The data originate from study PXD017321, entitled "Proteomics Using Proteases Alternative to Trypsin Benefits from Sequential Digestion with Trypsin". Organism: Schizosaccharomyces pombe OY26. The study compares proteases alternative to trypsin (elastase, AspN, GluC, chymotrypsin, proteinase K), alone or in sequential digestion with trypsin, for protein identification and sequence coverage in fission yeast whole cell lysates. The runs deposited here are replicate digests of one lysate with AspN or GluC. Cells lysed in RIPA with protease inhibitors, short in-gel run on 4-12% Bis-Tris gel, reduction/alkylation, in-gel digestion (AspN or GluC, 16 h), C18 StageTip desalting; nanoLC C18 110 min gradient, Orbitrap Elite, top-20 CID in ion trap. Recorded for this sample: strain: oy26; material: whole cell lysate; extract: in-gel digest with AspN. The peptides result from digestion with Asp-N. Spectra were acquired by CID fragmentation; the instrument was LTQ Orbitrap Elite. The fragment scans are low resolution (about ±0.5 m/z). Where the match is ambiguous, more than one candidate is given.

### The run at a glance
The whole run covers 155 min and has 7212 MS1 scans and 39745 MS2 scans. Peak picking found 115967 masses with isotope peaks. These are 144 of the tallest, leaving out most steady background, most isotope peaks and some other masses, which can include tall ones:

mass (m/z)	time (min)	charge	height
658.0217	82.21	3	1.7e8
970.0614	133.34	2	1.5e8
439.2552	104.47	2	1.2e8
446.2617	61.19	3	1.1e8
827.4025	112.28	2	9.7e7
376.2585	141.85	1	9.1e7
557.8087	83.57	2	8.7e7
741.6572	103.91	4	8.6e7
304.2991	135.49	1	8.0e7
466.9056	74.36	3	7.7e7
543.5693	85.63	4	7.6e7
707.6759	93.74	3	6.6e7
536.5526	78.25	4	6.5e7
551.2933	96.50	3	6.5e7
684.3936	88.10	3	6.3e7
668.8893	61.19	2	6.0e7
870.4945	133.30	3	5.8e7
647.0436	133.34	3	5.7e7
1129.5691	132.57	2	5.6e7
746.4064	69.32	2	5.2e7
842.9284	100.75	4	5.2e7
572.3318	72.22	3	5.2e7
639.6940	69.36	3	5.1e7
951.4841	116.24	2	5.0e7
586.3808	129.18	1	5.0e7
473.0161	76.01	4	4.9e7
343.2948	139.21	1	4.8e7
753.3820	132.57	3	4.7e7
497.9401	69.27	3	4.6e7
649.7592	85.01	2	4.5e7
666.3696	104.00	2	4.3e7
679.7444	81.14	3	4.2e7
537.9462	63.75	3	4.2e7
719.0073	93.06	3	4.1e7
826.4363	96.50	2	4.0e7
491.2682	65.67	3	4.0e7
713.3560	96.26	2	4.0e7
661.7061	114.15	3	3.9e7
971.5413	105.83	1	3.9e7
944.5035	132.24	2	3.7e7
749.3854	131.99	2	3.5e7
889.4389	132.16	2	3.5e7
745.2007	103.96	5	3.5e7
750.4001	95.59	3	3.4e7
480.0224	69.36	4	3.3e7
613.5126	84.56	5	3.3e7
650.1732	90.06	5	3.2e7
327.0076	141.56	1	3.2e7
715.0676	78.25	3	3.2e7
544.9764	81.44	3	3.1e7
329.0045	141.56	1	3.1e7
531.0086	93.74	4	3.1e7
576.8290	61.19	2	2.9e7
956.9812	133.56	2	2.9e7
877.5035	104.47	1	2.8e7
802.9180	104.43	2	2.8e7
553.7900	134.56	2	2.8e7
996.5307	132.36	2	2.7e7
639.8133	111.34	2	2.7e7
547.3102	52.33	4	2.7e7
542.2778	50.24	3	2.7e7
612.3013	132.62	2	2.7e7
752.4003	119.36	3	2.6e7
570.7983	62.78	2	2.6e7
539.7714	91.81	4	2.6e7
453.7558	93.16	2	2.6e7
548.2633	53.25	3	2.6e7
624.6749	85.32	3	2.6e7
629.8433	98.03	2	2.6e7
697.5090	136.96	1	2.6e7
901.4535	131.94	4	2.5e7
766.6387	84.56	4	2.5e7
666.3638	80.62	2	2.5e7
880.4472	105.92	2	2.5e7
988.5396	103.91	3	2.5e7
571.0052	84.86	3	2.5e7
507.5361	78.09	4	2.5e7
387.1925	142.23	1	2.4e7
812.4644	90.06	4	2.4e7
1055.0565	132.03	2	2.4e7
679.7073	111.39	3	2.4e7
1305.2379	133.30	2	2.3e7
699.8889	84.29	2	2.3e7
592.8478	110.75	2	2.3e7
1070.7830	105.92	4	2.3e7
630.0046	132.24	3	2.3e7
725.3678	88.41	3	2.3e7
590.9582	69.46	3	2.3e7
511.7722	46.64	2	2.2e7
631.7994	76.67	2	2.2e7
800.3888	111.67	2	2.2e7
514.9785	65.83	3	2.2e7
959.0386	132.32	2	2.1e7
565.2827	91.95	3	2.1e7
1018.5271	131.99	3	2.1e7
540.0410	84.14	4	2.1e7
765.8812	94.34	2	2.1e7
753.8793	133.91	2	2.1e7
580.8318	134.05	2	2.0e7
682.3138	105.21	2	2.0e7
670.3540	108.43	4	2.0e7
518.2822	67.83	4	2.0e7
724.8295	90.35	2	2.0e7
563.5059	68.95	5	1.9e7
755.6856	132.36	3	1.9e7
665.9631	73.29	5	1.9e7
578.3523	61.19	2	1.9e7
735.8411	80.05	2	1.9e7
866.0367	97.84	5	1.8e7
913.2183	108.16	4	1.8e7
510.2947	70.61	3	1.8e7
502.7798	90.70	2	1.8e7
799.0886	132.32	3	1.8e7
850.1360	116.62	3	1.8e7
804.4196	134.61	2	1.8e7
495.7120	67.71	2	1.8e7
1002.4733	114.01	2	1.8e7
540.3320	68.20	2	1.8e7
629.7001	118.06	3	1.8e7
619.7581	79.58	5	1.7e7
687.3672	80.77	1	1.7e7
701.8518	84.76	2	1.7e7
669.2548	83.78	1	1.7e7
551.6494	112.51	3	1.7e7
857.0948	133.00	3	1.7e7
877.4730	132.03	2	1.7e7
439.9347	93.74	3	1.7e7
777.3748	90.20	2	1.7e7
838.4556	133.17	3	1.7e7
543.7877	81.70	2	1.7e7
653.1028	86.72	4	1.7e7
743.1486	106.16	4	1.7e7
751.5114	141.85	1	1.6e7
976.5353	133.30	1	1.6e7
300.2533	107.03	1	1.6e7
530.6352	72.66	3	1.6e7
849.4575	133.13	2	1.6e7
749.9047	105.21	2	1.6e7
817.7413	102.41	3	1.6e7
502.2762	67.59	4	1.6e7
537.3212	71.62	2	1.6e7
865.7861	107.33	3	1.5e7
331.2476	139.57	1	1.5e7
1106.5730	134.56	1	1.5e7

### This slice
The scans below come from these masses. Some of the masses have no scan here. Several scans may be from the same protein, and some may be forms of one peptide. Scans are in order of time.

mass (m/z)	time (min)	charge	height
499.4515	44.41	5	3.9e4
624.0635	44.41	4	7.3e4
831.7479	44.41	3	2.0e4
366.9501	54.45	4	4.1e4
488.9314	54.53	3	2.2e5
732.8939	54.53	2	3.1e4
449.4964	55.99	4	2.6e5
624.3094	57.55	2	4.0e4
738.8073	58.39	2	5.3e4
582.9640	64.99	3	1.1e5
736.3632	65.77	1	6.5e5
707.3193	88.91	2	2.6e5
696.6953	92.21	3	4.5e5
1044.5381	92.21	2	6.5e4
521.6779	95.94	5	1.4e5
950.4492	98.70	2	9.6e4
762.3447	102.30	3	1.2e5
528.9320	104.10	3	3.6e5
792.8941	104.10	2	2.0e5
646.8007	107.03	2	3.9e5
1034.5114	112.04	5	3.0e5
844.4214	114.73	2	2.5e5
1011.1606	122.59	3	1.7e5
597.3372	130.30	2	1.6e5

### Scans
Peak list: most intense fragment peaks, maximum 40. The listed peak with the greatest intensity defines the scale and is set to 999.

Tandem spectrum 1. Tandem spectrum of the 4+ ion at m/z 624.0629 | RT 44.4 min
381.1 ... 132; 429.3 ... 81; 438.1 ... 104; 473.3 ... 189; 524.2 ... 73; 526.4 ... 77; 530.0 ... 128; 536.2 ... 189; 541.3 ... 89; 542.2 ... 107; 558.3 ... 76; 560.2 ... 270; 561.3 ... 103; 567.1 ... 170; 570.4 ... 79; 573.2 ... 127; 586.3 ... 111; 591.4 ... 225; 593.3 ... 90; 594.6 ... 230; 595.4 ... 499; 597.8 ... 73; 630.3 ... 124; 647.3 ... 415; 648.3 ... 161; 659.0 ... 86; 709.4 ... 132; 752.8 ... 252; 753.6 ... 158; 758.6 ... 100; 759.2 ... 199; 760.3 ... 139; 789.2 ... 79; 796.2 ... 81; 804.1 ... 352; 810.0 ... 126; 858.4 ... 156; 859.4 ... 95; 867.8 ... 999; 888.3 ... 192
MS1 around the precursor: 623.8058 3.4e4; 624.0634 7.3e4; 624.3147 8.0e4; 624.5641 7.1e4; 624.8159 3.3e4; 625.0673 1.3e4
Suggested sequence: DSRVTAEETSTKPSEDLSSPTKK
Confidence in the match: almost certain
Other possibilities: none
Ion assignments:
mz,ion
867.8,y(16)²⁺ or b(16)²⁺
647.3,y(6)
560.2,y(5)
752.8,y(14)²⁺
759.2,b(7)
888.3,b(8)
473.3,y(4)
648.3,y(6) isotope
858.4,y(8)-NH3 or b(16)-H2O²⁺
709.4,y(13)²⁺
810.0,b(15)²⁺
630.3,b(6)
542.2,y(5)-H2O or b(5)-NH3
561.3,y(5) isotope
659.0,y(12)²⁺

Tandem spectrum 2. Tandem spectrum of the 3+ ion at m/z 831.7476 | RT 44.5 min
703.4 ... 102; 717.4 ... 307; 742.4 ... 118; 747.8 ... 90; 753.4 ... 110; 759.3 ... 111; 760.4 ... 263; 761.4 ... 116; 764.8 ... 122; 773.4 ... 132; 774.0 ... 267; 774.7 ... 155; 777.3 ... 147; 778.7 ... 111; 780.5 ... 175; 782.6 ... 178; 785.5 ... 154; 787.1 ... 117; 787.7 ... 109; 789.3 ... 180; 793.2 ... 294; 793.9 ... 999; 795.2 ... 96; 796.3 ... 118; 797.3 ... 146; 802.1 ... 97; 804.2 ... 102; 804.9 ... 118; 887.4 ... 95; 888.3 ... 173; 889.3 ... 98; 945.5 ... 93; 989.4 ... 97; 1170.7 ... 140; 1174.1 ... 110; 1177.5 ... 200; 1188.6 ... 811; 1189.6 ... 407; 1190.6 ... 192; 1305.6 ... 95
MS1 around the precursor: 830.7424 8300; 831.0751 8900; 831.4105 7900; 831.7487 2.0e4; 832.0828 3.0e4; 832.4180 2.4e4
Suggested sequence: DSRVTAEETSTKPSEDLSSPTKK
Confidence in the match: highly likely
Other possibilities: none
Ion assignments:
mz,ion
793.9,y(22)³⁺
1188.6,y(11)
760.4,y(7)
1177.5,b(11)
888.3,b(8)
742.4,y(7)-H2O or b(7)-NH3
761.4,y(7) isotope
759.3,b(7)
1174.1,b(22)²⁺
889.3,b(8) isotope
989.4,b(9)
1305.6,b(12)

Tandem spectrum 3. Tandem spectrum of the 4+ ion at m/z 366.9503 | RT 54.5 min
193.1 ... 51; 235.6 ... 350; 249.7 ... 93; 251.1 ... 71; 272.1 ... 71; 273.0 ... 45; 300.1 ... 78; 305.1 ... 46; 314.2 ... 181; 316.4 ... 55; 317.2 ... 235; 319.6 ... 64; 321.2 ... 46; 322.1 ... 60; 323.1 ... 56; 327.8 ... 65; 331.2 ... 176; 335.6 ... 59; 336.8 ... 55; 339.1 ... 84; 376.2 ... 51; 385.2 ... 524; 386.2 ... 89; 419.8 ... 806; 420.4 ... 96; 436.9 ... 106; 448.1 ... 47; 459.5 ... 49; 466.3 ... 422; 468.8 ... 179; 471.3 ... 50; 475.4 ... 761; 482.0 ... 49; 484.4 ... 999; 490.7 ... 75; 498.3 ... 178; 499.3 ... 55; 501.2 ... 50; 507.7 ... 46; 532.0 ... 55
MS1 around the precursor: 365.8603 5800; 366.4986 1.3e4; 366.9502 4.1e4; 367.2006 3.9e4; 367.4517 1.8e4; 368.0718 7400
Suggested sequence: DRLLESLHPEQK
Confidence in the match: almost certain
Other possibilities: none
Ion assignments:
mz,ion
484.4,y(8)²⁺
419.8,y(7)²⁺
385.2,b(3)
314.2,b(5)²⁺
498.3,b(4)
249.7,b(4)²⁺
386.2,b(3) isotope
272.1,b(2)
499.3,b(4) isotope
376.2,y(6)²⁺
501.2,y(4)

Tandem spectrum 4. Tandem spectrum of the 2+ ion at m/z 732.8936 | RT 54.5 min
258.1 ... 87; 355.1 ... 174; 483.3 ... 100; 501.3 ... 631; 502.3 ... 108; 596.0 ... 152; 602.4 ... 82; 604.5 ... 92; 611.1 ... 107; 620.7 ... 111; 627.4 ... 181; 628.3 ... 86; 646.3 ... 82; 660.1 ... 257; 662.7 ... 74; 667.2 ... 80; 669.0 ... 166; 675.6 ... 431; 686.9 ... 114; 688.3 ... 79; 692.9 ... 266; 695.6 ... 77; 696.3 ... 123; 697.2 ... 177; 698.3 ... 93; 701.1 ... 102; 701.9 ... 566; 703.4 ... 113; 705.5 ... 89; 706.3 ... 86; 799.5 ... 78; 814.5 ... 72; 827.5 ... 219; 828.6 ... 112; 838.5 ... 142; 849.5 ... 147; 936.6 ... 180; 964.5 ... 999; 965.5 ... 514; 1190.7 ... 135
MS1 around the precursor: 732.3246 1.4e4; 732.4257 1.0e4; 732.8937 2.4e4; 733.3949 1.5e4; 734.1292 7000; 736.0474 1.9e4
Suggested sequence: DRLLESLHPEQK
Confidence in the match: almost certain
Other possibilities: none
Ion assignments:
mz,ion
964.5,b(8)
501.3,y(4)
965.5,b(8) isotope
675.6,y(11)²⁺
827.5,b(7)
627.4,b(5)
936.6,a(8)
596.0,b(10)²⁺
838.5,y(7)
1190.7,b(10)
828.6,b(7) isotope
502.3,y(4) isotope
628.3,b(5) isotope
799.5,a(7)

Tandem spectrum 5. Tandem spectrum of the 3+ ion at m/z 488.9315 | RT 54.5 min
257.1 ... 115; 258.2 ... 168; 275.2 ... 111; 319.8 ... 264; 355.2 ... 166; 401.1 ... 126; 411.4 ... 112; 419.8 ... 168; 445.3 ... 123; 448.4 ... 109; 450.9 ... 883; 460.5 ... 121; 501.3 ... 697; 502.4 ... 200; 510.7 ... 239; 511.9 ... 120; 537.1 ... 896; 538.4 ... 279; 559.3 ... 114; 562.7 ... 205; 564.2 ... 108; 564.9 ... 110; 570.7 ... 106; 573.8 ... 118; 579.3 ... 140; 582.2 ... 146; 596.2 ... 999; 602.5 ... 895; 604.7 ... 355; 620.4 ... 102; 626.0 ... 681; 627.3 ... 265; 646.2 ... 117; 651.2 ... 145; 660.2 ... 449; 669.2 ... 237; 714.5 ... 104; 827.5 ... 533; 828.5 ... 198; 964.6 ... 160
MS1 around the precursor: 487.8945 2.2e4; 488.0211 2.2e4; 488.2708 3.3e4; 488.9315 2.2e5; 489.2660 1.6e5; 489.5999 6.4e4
Same neutral mass as scan 4, at another charge and at about the same time. Recurring here: that scan's b(5), b(7), b(8), b(10)²⁺ and y(4).
Suggested sequence: DRLLESLHPEQK
Confidence in the match: almost certain
Other possibilities: none
Ion assignments:
mz,ion
596.2,b(10)²⁺
450.9,y(11)³⁺
501.3,y(4)
827.5,b(7)
660.2,b(11)²⁺
627.3,b(5)
319.8,y(5)²⁺
502.4,y(4) isotope
828.5,b(7) isotope
419.8,y(7)²⁺
258.2,y(2)-NH3
964.6,b(8)
257.1,y(2)-H2O
275.2,y(2)
714.5,b(6)
620.4,y(5)-H2O

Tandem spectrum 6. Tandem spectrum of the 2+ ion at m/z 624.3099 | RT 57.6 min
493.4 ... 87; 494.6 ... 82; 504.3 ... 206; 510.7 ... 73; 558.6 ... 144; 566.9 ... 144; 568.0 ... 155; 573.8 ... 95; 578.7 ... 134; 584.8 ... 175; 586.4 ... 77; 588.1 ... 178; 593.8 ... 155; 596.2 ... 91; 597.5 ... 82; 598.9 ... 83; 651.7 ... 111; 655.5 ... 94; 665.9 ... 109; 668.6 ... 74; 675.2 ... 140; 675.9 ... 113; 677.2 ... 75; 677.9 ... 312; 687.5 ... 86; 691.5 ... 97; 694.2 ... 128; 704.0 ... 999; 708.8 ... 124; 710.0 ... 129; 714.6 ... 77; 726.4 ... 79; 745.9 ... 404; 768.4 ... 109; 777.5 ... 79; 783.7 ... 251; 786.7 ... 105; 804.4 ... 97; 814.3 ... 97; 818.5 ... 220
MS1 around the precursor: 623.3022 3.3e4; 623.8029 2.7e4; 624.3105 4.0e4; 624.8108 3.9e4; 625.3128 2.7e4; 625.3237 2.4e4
Suggested sequence: DEEEKLSREL
Confidence in the match: more likely than not
Other possibilities: none
Ion assignments:
mz,ion
504.3,y(4)
726.4,b(6)-H2O

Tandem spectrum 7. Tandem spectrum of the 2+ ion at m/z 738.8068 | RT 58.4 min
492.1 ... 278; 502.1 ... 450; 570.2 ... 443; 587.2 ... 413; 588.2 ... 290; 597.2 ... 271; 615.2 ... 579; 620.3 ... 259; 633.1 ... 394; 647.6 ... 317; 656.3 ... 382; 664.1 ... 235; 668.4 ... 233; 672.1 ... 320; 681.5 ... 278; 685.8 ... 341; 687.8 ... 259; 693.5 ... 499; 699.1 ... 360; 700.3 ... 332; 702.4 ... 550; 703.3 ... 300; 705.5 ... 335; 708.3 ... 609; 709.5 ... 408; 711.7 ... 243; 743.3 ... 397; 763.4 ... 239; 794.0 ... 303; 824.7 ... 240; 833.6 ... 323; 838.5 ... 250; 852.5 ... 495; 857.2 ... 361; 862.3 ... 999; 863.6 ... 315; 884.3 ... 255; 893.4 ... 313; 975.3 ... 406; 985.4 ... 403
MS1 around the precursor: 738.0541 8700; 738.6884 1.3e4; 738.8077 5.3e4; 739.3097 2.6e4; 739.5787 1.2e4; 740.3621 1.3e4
Suggested sequence: DEQELQNQGESAE
Confidence in the match: highly likely
Other possibilities: none
Ion assignments:
mz,ion
862.3,y(8)
615.2,b(5)
502.1,b(4)
975.3,y(9)
985.4,b(8)
743.3,b(6)
492.1,y(5)
597.2,b(5)-H2O
620.3,y(6)

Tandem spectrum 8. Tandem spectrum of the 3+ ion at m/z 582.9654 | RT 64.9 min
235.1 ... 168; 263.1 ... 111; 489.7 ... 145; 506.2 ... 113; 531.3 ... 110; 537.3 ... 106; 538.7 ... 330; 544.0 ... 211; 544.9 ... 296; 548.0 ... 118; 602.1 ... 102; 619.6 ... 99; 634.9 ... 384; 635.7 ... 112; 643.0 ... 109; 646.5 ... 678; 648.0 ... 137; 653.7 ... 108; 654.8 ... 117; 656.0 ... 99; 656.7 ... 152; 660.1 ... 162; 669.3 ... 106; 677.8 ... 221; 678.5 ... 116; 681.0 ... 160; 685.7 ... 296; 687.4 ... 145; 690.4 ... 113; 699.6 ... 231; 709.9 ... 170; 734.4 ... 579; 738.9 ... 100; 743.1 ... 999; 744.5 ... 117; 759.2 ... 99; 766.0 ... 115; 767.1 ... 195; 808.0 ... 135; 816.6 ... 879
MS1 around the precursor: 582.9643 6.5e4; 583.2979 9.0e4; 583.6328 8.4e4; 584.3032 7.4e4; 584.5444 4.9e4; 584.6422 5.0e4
Suggested sequence: DFSETRPLAQASRATP
Confidence in the match: almost certain
Other possibilities: none
Ion assignments:
mz,ion
743.1,y(14)²⁺
816.6,y(15)²⁺ or b(15)²⁺
634.9,y(12)²⁺
544.9,y(15)³⁺ or b(15)³⁺
699.6,y(13)²⁺
235.1,a(2)
766.0,b(14)²⁺
506.2,y(10)²⁺
263.1,b(2)
531.3,y(5)
602.1,y(6)

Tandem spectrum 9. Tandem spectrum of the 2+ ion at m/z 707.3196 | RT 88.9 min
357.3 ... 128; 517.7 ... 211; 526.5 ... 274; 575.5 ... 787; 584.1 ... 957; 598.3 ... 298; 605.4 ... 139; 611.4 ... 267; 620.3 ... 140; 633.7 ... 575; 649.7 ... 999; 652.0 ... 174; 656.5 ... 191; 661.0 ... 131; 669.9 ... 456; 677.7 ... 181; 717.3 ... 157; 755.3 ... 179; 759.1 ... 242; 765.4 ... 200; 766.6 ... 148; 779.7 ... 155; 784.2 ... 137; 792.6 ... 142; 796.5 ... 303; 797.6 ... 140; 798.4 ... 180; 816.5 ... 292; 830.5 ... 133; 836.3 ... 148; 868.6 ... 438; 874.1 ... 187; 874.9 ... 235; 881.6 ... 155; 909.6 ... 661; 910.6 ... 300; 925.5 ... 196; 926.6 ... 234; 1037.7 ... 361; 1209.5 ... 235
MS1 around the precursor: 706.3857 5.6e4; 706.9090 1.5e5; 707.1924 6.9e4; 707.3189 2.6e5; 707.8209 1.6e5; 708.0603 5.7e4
Suggested sequence: DMLEEVVHQQEG
Confidence in the match: almost certain
Other possibilities: none
Ion assignments:
mz,ion
649.7,y(11)²⁺
575.5,y(10)-H2O²⁺
669.9,b(11)²⁺
796.5,y(7)
598.3,y(5)
816.5,b(7)
1209.5,b(10)
925.5,y(8)
798.4,b(7)-H2O
717.3,b(6)
797.6,y(7) isotope
605.4,b(10)²⁺

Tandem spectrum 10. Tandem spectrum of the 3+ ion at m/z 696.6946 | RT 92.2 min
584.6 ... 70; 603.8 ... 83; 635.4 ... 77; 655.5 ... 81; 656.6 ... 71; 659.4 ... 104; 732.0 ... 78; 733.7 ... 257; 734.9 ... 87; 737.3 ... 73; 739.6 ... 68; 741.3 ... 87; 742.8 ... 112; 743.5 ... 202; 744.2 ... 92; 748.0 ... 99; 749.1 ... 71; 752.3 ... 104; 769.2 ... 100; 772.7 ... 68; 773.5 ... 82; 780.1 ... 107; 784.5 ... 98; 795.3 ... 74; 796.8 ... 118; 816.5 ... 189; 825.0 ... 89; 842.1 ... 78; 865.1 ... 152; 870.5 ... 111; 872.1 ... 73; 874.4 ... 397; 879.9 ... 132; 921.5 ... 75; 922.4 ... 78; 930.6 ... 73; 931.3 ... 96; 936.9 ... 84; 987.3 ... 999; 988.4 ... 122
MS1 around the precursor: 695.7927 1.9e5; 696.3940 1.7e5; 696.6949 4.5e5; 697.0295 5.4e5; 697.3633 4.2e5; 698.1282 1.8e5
Suggested sequence: DLIDFSETRPLAQASRATP
Confidence in the match: highly likely
Other possibilities: none
Ion assignments:
mz,ion
987.3,y(18)²⁺ or b(18)²⁺
874.4,y(16)²⁺
816.5,y(15)²⁺
742.8,y(14)²⁺
921.5,b(8)
930.6,y(17)²⁺
584.6,y(11)²⁺

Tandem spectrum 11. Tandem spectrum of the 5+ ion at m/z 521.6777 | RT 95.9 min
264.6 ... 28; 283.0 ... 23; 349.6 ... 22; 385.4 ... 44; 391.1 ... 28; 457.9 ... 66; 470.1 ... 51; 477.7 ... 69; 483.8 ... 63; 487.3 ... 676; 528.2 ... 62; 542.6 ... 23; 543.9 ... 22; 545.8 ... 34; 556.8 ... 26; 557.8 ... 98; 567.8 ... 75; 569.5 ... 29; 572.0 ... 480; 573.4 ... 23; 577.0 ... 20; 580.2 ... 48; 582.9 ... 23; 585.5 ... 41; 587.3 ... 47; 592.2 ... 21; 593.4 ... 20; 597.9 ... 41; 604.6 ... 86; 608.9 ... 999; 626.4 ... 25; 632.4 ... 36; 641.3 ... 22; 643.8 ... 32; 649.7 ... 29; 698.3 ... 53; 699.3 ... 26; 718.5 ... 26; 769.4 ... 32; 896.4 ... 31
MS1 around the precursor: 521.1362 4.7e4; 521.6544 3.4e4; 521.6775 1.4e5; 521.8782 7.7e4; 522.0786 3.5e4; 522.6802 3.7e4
Suggested sequence: [Acetyl]-MFGGLKNFIKEKSEALAGIHRES
Confidence in the match: highly likely
Other possibilities: none
Ion assignments:
mz,ion
528.2,y(4)
698.3,y(6)
769.4,y(7)
391.1,y(3)
699.3,y(6) isotope
641.3,y(5)

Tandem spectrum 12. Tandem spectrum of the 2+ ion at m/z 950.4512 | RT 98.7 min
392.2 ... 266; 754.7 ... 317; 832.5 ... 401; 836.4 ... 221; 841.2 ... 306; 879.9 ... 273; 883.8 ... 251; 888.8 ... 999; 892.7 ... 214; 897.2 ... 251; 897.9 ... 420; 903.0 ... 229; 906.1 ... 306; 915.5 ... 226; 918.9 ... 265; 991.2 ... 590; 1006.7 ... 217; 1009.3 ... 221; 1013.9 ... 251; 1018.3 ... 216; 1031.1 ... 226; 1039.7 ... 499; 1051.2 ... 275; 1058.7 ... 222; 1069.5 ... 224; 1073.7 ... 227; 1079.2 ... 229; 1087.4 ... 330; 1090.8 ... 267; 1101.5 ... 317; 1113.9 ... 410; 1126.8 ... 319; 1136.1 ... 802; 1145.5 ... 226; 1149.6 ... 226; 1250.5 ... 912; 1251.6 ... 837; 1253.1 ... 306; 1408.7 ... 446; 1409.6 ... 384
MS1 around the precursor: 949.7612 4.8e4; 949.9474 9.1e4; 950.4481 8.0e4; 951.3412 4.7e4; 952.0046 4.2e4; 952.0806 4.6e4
Suggested sequence: DYIVGTPEGMMTGEKALS as its M+1 isotope
Confidence in the match: highly likely
Other possibilities: none
Ion assignments:
mz,ion
1250.5,y(12)
1251.6,y(12) isotope
1408.7,y(14)
1409.6,y(14) isotope
754.7,y(15)²⁺
841.2,b(16)²⁺
392.2,b(3)
836.4,y(8)
892.7,y(17)²⁺

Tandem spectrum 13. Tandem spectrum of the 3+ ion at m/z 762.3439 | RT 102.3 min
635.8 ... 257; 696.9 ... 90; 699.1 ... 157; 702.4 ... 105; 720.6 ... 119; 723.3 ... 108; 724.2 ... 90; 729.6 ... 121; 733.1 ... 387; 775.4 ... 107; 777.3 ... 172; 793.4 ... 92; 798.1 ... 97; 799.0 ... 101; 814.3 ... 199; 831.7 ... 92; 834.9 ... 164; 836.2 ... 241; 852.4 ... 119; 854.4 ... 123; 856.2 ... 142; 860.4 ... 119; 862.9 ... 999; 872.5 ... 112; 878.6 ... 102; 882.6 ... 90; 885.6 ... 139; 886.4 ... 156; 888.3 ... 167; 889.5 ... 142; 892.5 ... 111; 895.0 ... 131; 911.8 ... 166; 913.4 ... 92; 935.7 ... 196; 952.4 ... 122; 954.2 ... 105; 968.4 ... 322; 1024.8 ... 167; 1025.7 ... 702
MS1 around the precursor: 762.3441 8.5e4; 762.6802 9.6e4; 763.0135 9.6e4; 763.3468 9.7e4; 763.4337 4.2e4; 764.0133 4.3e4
Suggested sequence: DMIDSHVHFGEQPTEPIDFA
Confidence in the match: more likely than not
Other possibilities: none
Ion assignments:
mz,ion
862.9,y(15)²⁺ or b(15)²⁺
733.1,b(19)³⁺
798.1,b(14)²⁺

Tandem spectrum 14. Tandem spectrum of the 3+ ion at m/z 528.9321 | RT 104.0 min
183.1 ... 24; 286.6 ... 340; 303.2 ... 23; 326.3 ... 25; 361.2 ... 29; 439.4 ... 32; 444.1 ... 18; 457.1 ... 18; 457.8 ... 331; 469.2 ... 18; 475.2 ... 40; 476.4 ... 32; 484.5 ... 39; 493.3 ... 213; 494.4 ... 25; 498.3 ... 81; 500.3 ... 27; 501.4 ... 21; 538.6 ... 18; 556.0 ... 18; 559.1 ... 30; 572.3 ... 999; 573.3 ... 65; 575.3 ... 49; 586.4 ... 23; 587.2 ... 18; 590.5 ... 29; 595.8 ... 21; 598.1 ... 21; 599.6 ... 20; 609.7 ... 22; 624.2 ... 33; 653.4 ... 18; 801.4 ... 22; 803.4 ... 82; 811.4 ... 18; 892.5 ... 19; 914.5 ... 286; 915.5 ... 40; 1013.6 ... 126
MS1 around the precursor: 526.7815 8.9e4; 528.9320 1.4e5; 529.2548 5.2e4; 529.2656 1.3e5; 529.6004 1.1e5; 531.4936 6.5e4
Suggested sequence: DGFRPIDLVPGDFH
Confidence in the match: almost certain
Other possibilities: none
Ion assignments:
mz,ion
572.3,y(5)
286.6,y(5)²⁺
457.8,b(8)²⁺
914.5,b(8)
1013.6,b(9)
575.3,b(11)-H2O²⁺
915.5,b(8) isotope
475.2,y(4)
303.2,y(2)
801.4,b(7)

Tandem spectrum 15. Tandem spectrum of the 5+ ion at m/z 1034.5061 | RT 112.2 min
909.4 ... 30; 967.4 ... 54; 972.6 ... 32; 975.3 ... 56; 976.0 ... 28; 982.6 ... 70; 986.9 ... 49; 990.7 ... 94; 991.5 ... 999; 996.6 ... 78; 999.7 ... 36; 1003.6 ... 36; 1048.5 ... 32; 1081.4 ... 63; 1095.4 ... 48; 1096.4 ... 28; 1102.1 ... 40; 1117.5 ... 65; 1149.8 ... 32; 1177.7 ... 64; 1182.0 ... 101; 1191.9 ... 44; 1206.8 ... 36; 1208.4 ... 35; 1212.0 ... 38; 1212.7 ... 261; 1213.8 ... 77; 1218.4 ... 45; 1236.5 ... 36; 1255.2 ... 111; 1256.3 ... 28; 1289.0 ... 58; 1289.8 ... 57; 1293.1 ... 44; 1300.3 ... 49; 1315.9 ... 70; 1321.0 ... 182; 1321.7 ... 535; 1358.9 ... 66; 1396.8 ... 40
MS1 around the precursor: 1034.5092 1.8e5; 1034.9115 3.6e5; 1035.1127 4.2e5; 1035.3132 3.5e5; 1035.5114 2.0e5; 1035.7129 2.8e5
Suggested sequence: no confident match

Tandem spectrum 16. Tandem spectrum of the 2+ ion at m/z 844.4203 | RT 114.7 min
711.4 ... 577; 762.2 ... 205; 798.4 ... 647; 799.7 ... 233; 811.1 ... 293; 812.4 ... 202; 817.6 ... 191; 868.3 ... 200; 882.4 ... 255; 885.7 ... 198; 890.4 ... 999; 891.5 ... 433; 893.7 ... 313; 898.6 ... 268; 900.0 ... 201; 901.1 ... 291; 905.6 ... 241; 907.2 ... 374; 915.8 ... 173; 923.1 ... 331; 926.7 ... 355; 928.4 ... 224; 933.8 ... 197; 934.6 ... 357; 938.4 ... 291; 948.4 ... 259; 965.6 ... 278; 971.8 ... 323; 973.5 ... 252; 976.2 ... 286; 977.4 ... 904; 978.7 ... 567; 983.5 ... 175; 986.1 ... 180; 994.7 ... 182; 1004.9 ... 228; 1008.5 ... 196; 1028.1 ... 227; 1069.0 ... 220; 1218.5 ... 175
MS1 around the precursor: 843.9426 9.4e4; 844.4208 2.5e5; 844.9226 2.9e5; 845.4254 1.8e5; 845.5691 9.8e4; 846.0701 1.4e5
Suggested sequence: MQPLQLSPIEQQEF
Confidence in the match: highly likely
Other possibilities: none
Ion assignments:
mz,ion
890.4,y(7)
977.4,y(8)
798.4,b(7)
711.4,b(6)
891.5,y(7) isotope
1008.5,b(9)
1218.5,y(10)

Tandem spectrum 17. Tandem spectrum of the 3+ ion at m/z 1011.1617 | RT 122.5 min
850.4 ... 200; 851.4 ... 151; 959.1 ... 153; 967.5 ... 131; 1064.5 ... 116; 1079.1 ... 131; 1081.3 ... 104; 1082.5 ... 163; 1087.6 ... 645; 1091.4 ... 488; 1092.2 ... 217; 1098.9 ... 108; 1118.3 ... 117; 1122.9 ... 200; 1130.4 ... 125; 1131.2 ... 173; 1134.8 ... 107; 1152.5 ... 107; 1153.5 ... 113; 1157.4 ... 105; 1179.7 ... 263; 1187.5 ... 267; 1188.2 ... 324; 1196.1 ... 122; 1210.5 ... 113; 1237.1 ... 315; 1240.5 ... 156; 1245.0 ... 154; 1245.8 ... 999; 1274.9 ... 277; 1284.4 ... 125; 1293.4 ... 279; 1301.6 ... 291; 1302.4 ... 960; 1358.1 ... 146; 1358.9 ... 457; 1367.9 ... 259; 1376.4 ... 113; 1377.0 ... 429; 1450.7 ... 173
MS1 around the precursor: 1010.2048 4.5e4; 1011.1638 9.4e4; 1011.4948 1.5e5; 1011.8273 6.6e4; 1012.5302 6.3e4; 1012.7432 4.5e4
Suggested sequence: DSIIIDNSPSSYIFHPSHAVPISSWFN as its M+1 isotope
Confidence in the match: highly likely
Other possibilities: none
Ion assignments:
mz,ion
1091.4,b(20)²⁺
1301.6,y(23)²⁺
850.4,y(7)
1245.0,y(22)²⁺
1358.1,y(24)²⁺
1196.1,b(22)²⁺
1376.4,b(25)²⁺
1157.4,y(10)

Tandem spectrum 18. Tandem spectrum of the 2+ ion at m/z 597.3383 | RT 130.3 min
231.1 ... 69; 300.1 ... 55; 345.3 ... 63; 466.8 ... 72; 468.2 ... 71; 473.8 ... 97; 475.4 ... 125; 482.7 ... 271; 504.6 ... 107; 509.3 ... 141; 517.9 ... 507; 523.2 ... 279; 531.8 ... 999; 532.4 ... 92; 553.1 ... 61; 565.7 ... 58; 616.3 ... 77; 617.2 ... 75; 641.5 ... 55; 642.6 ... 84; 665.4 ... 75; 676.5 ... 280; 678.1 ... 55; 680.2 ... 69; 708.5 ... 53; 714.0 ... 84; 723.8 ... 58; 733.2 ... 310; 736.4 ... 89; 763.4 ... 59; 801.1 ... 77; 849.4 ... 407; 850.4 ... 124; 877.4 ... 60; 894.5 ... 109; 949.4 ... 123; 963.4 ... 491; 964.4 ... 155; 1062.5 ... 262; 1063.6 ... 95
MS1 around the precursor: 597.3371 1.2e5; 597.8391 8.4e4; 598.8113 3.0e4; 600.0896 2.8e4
Suggested sequence: DAIWHILNVI
Confidence in the match: almost certain
Other possibilities: none
Ion assignments:
mz,ion
531.8,b(9)²⁺
963.4,b(8)
849.4,b(7)
1062.5,b(9)
964.4,b(8) isotope
850.4,b(7) isotope
894.5,y(7)
504.6,y(8)²⁺
1063.6,b(9) isotope
736.4,b(6)
468.2,b(4)-H2O
231.1,y(2)
345.3,y(3)
877.4,y(7)-NH3
300.1,b(3)
708.5,y(6)

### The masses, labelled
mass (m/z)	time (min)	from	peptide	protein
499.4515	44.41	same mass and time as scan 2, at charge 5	DSRVTAEETSTKPSEDLSSPTKK	SPBC28F2.11
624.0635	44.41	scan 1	DSRVTAEETSTKPSEDLSSPTKK	SPBC28F2.11
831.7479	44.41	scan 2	DSRVTAEETSTKPSEDLSSPTKK	SPBC28F2.11
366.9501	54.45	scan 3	DRLLESLHPEQK	ucp8
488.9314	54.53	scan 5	DRLLESLHPEQK	ucp8
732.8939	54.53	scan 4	DRLLESLHPEQK	ucp8
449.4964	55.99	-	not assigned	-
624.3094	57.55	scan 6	DEEEKLSREL (uncertain)	SPAC1D4.02c, if the peptide is right
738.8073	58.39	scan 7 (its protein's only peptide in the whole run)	DEQELQNQGESAE	SPBC776.07 (rests on one peptide)
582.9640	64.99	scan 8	DFSETRPLAQASRATP	SPBC28F2.11
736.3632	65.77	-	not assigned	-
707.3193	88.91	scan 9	DMLEEVVHQQEG	SPAC105.02c
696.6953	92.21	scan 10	DLIDFSETRPLAQASRATP	SPBC28F2.11
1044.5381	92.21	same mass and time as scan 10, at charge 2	DLIDFSETRPLAQASRATP	SPBC28F2.11
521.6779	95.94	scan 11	[Acetyl]-MFGGLKNFIKEKSEALAGIHRES	SPAC1D4.02c
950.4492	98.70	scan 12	DYIVGTPEGMMTGEKALS as its M+1 isotope	SPAC1D4.02c
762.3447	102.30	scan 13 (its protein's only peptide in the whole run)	DMIDSHVHFGEQPTEPIDFA (uncertain)	SPAC2F7.02c, if the peptide is right (rests on one peptide)
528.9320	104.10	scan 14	DGFRPIDLVPGDFH	SPAC105.02c
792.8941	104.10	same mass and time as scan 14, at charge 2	DGFRPIDLVPGDFH	SPAC105.02c
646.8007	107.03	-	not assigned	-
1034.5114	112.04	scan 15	not assigned	-
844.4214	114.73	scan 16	MQPLQLSPIEQQEF	ucp8
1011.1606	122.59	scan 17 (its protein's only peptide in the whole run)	DSIIIDNSPSSYIFHPSHAVPISSWFN as its M+1 isotope	SPAC2F7.02c (rests on one peptide)
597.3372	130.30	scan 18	DAIWHILNVI	SPAC1D4.02c

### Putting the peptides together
- Scans 1, 2, 8 and 10: 3 peptides of HMG box-containing protein C28F2.11 (SPBC28F2.11, Q9USU7). These scans cover residues 197-238 of its 310 residues.
- Scans 3, 4, 5 and 16: 2 peptides of UBA domain-containing protein 8 (ucp8, O94685). These scans cover residues 1-26 of its 829 residues.
- Scans 9 and 14: 2 peptides of Ankyrin repeat-containing protein C105.02c (SPAC105.02c, Q9P7I0). These scans cover residues 22-33 and 120-133 of its 170 residues.
- Scans 11, 12 and 18: 3 peptides of Uncharacterized protein C1D4.02c (SPAC1D4.02c, Q10149). These scans cover residues 1-23, 117-126 and 141-158 of its 345 residues. Scan 6 may belong here too.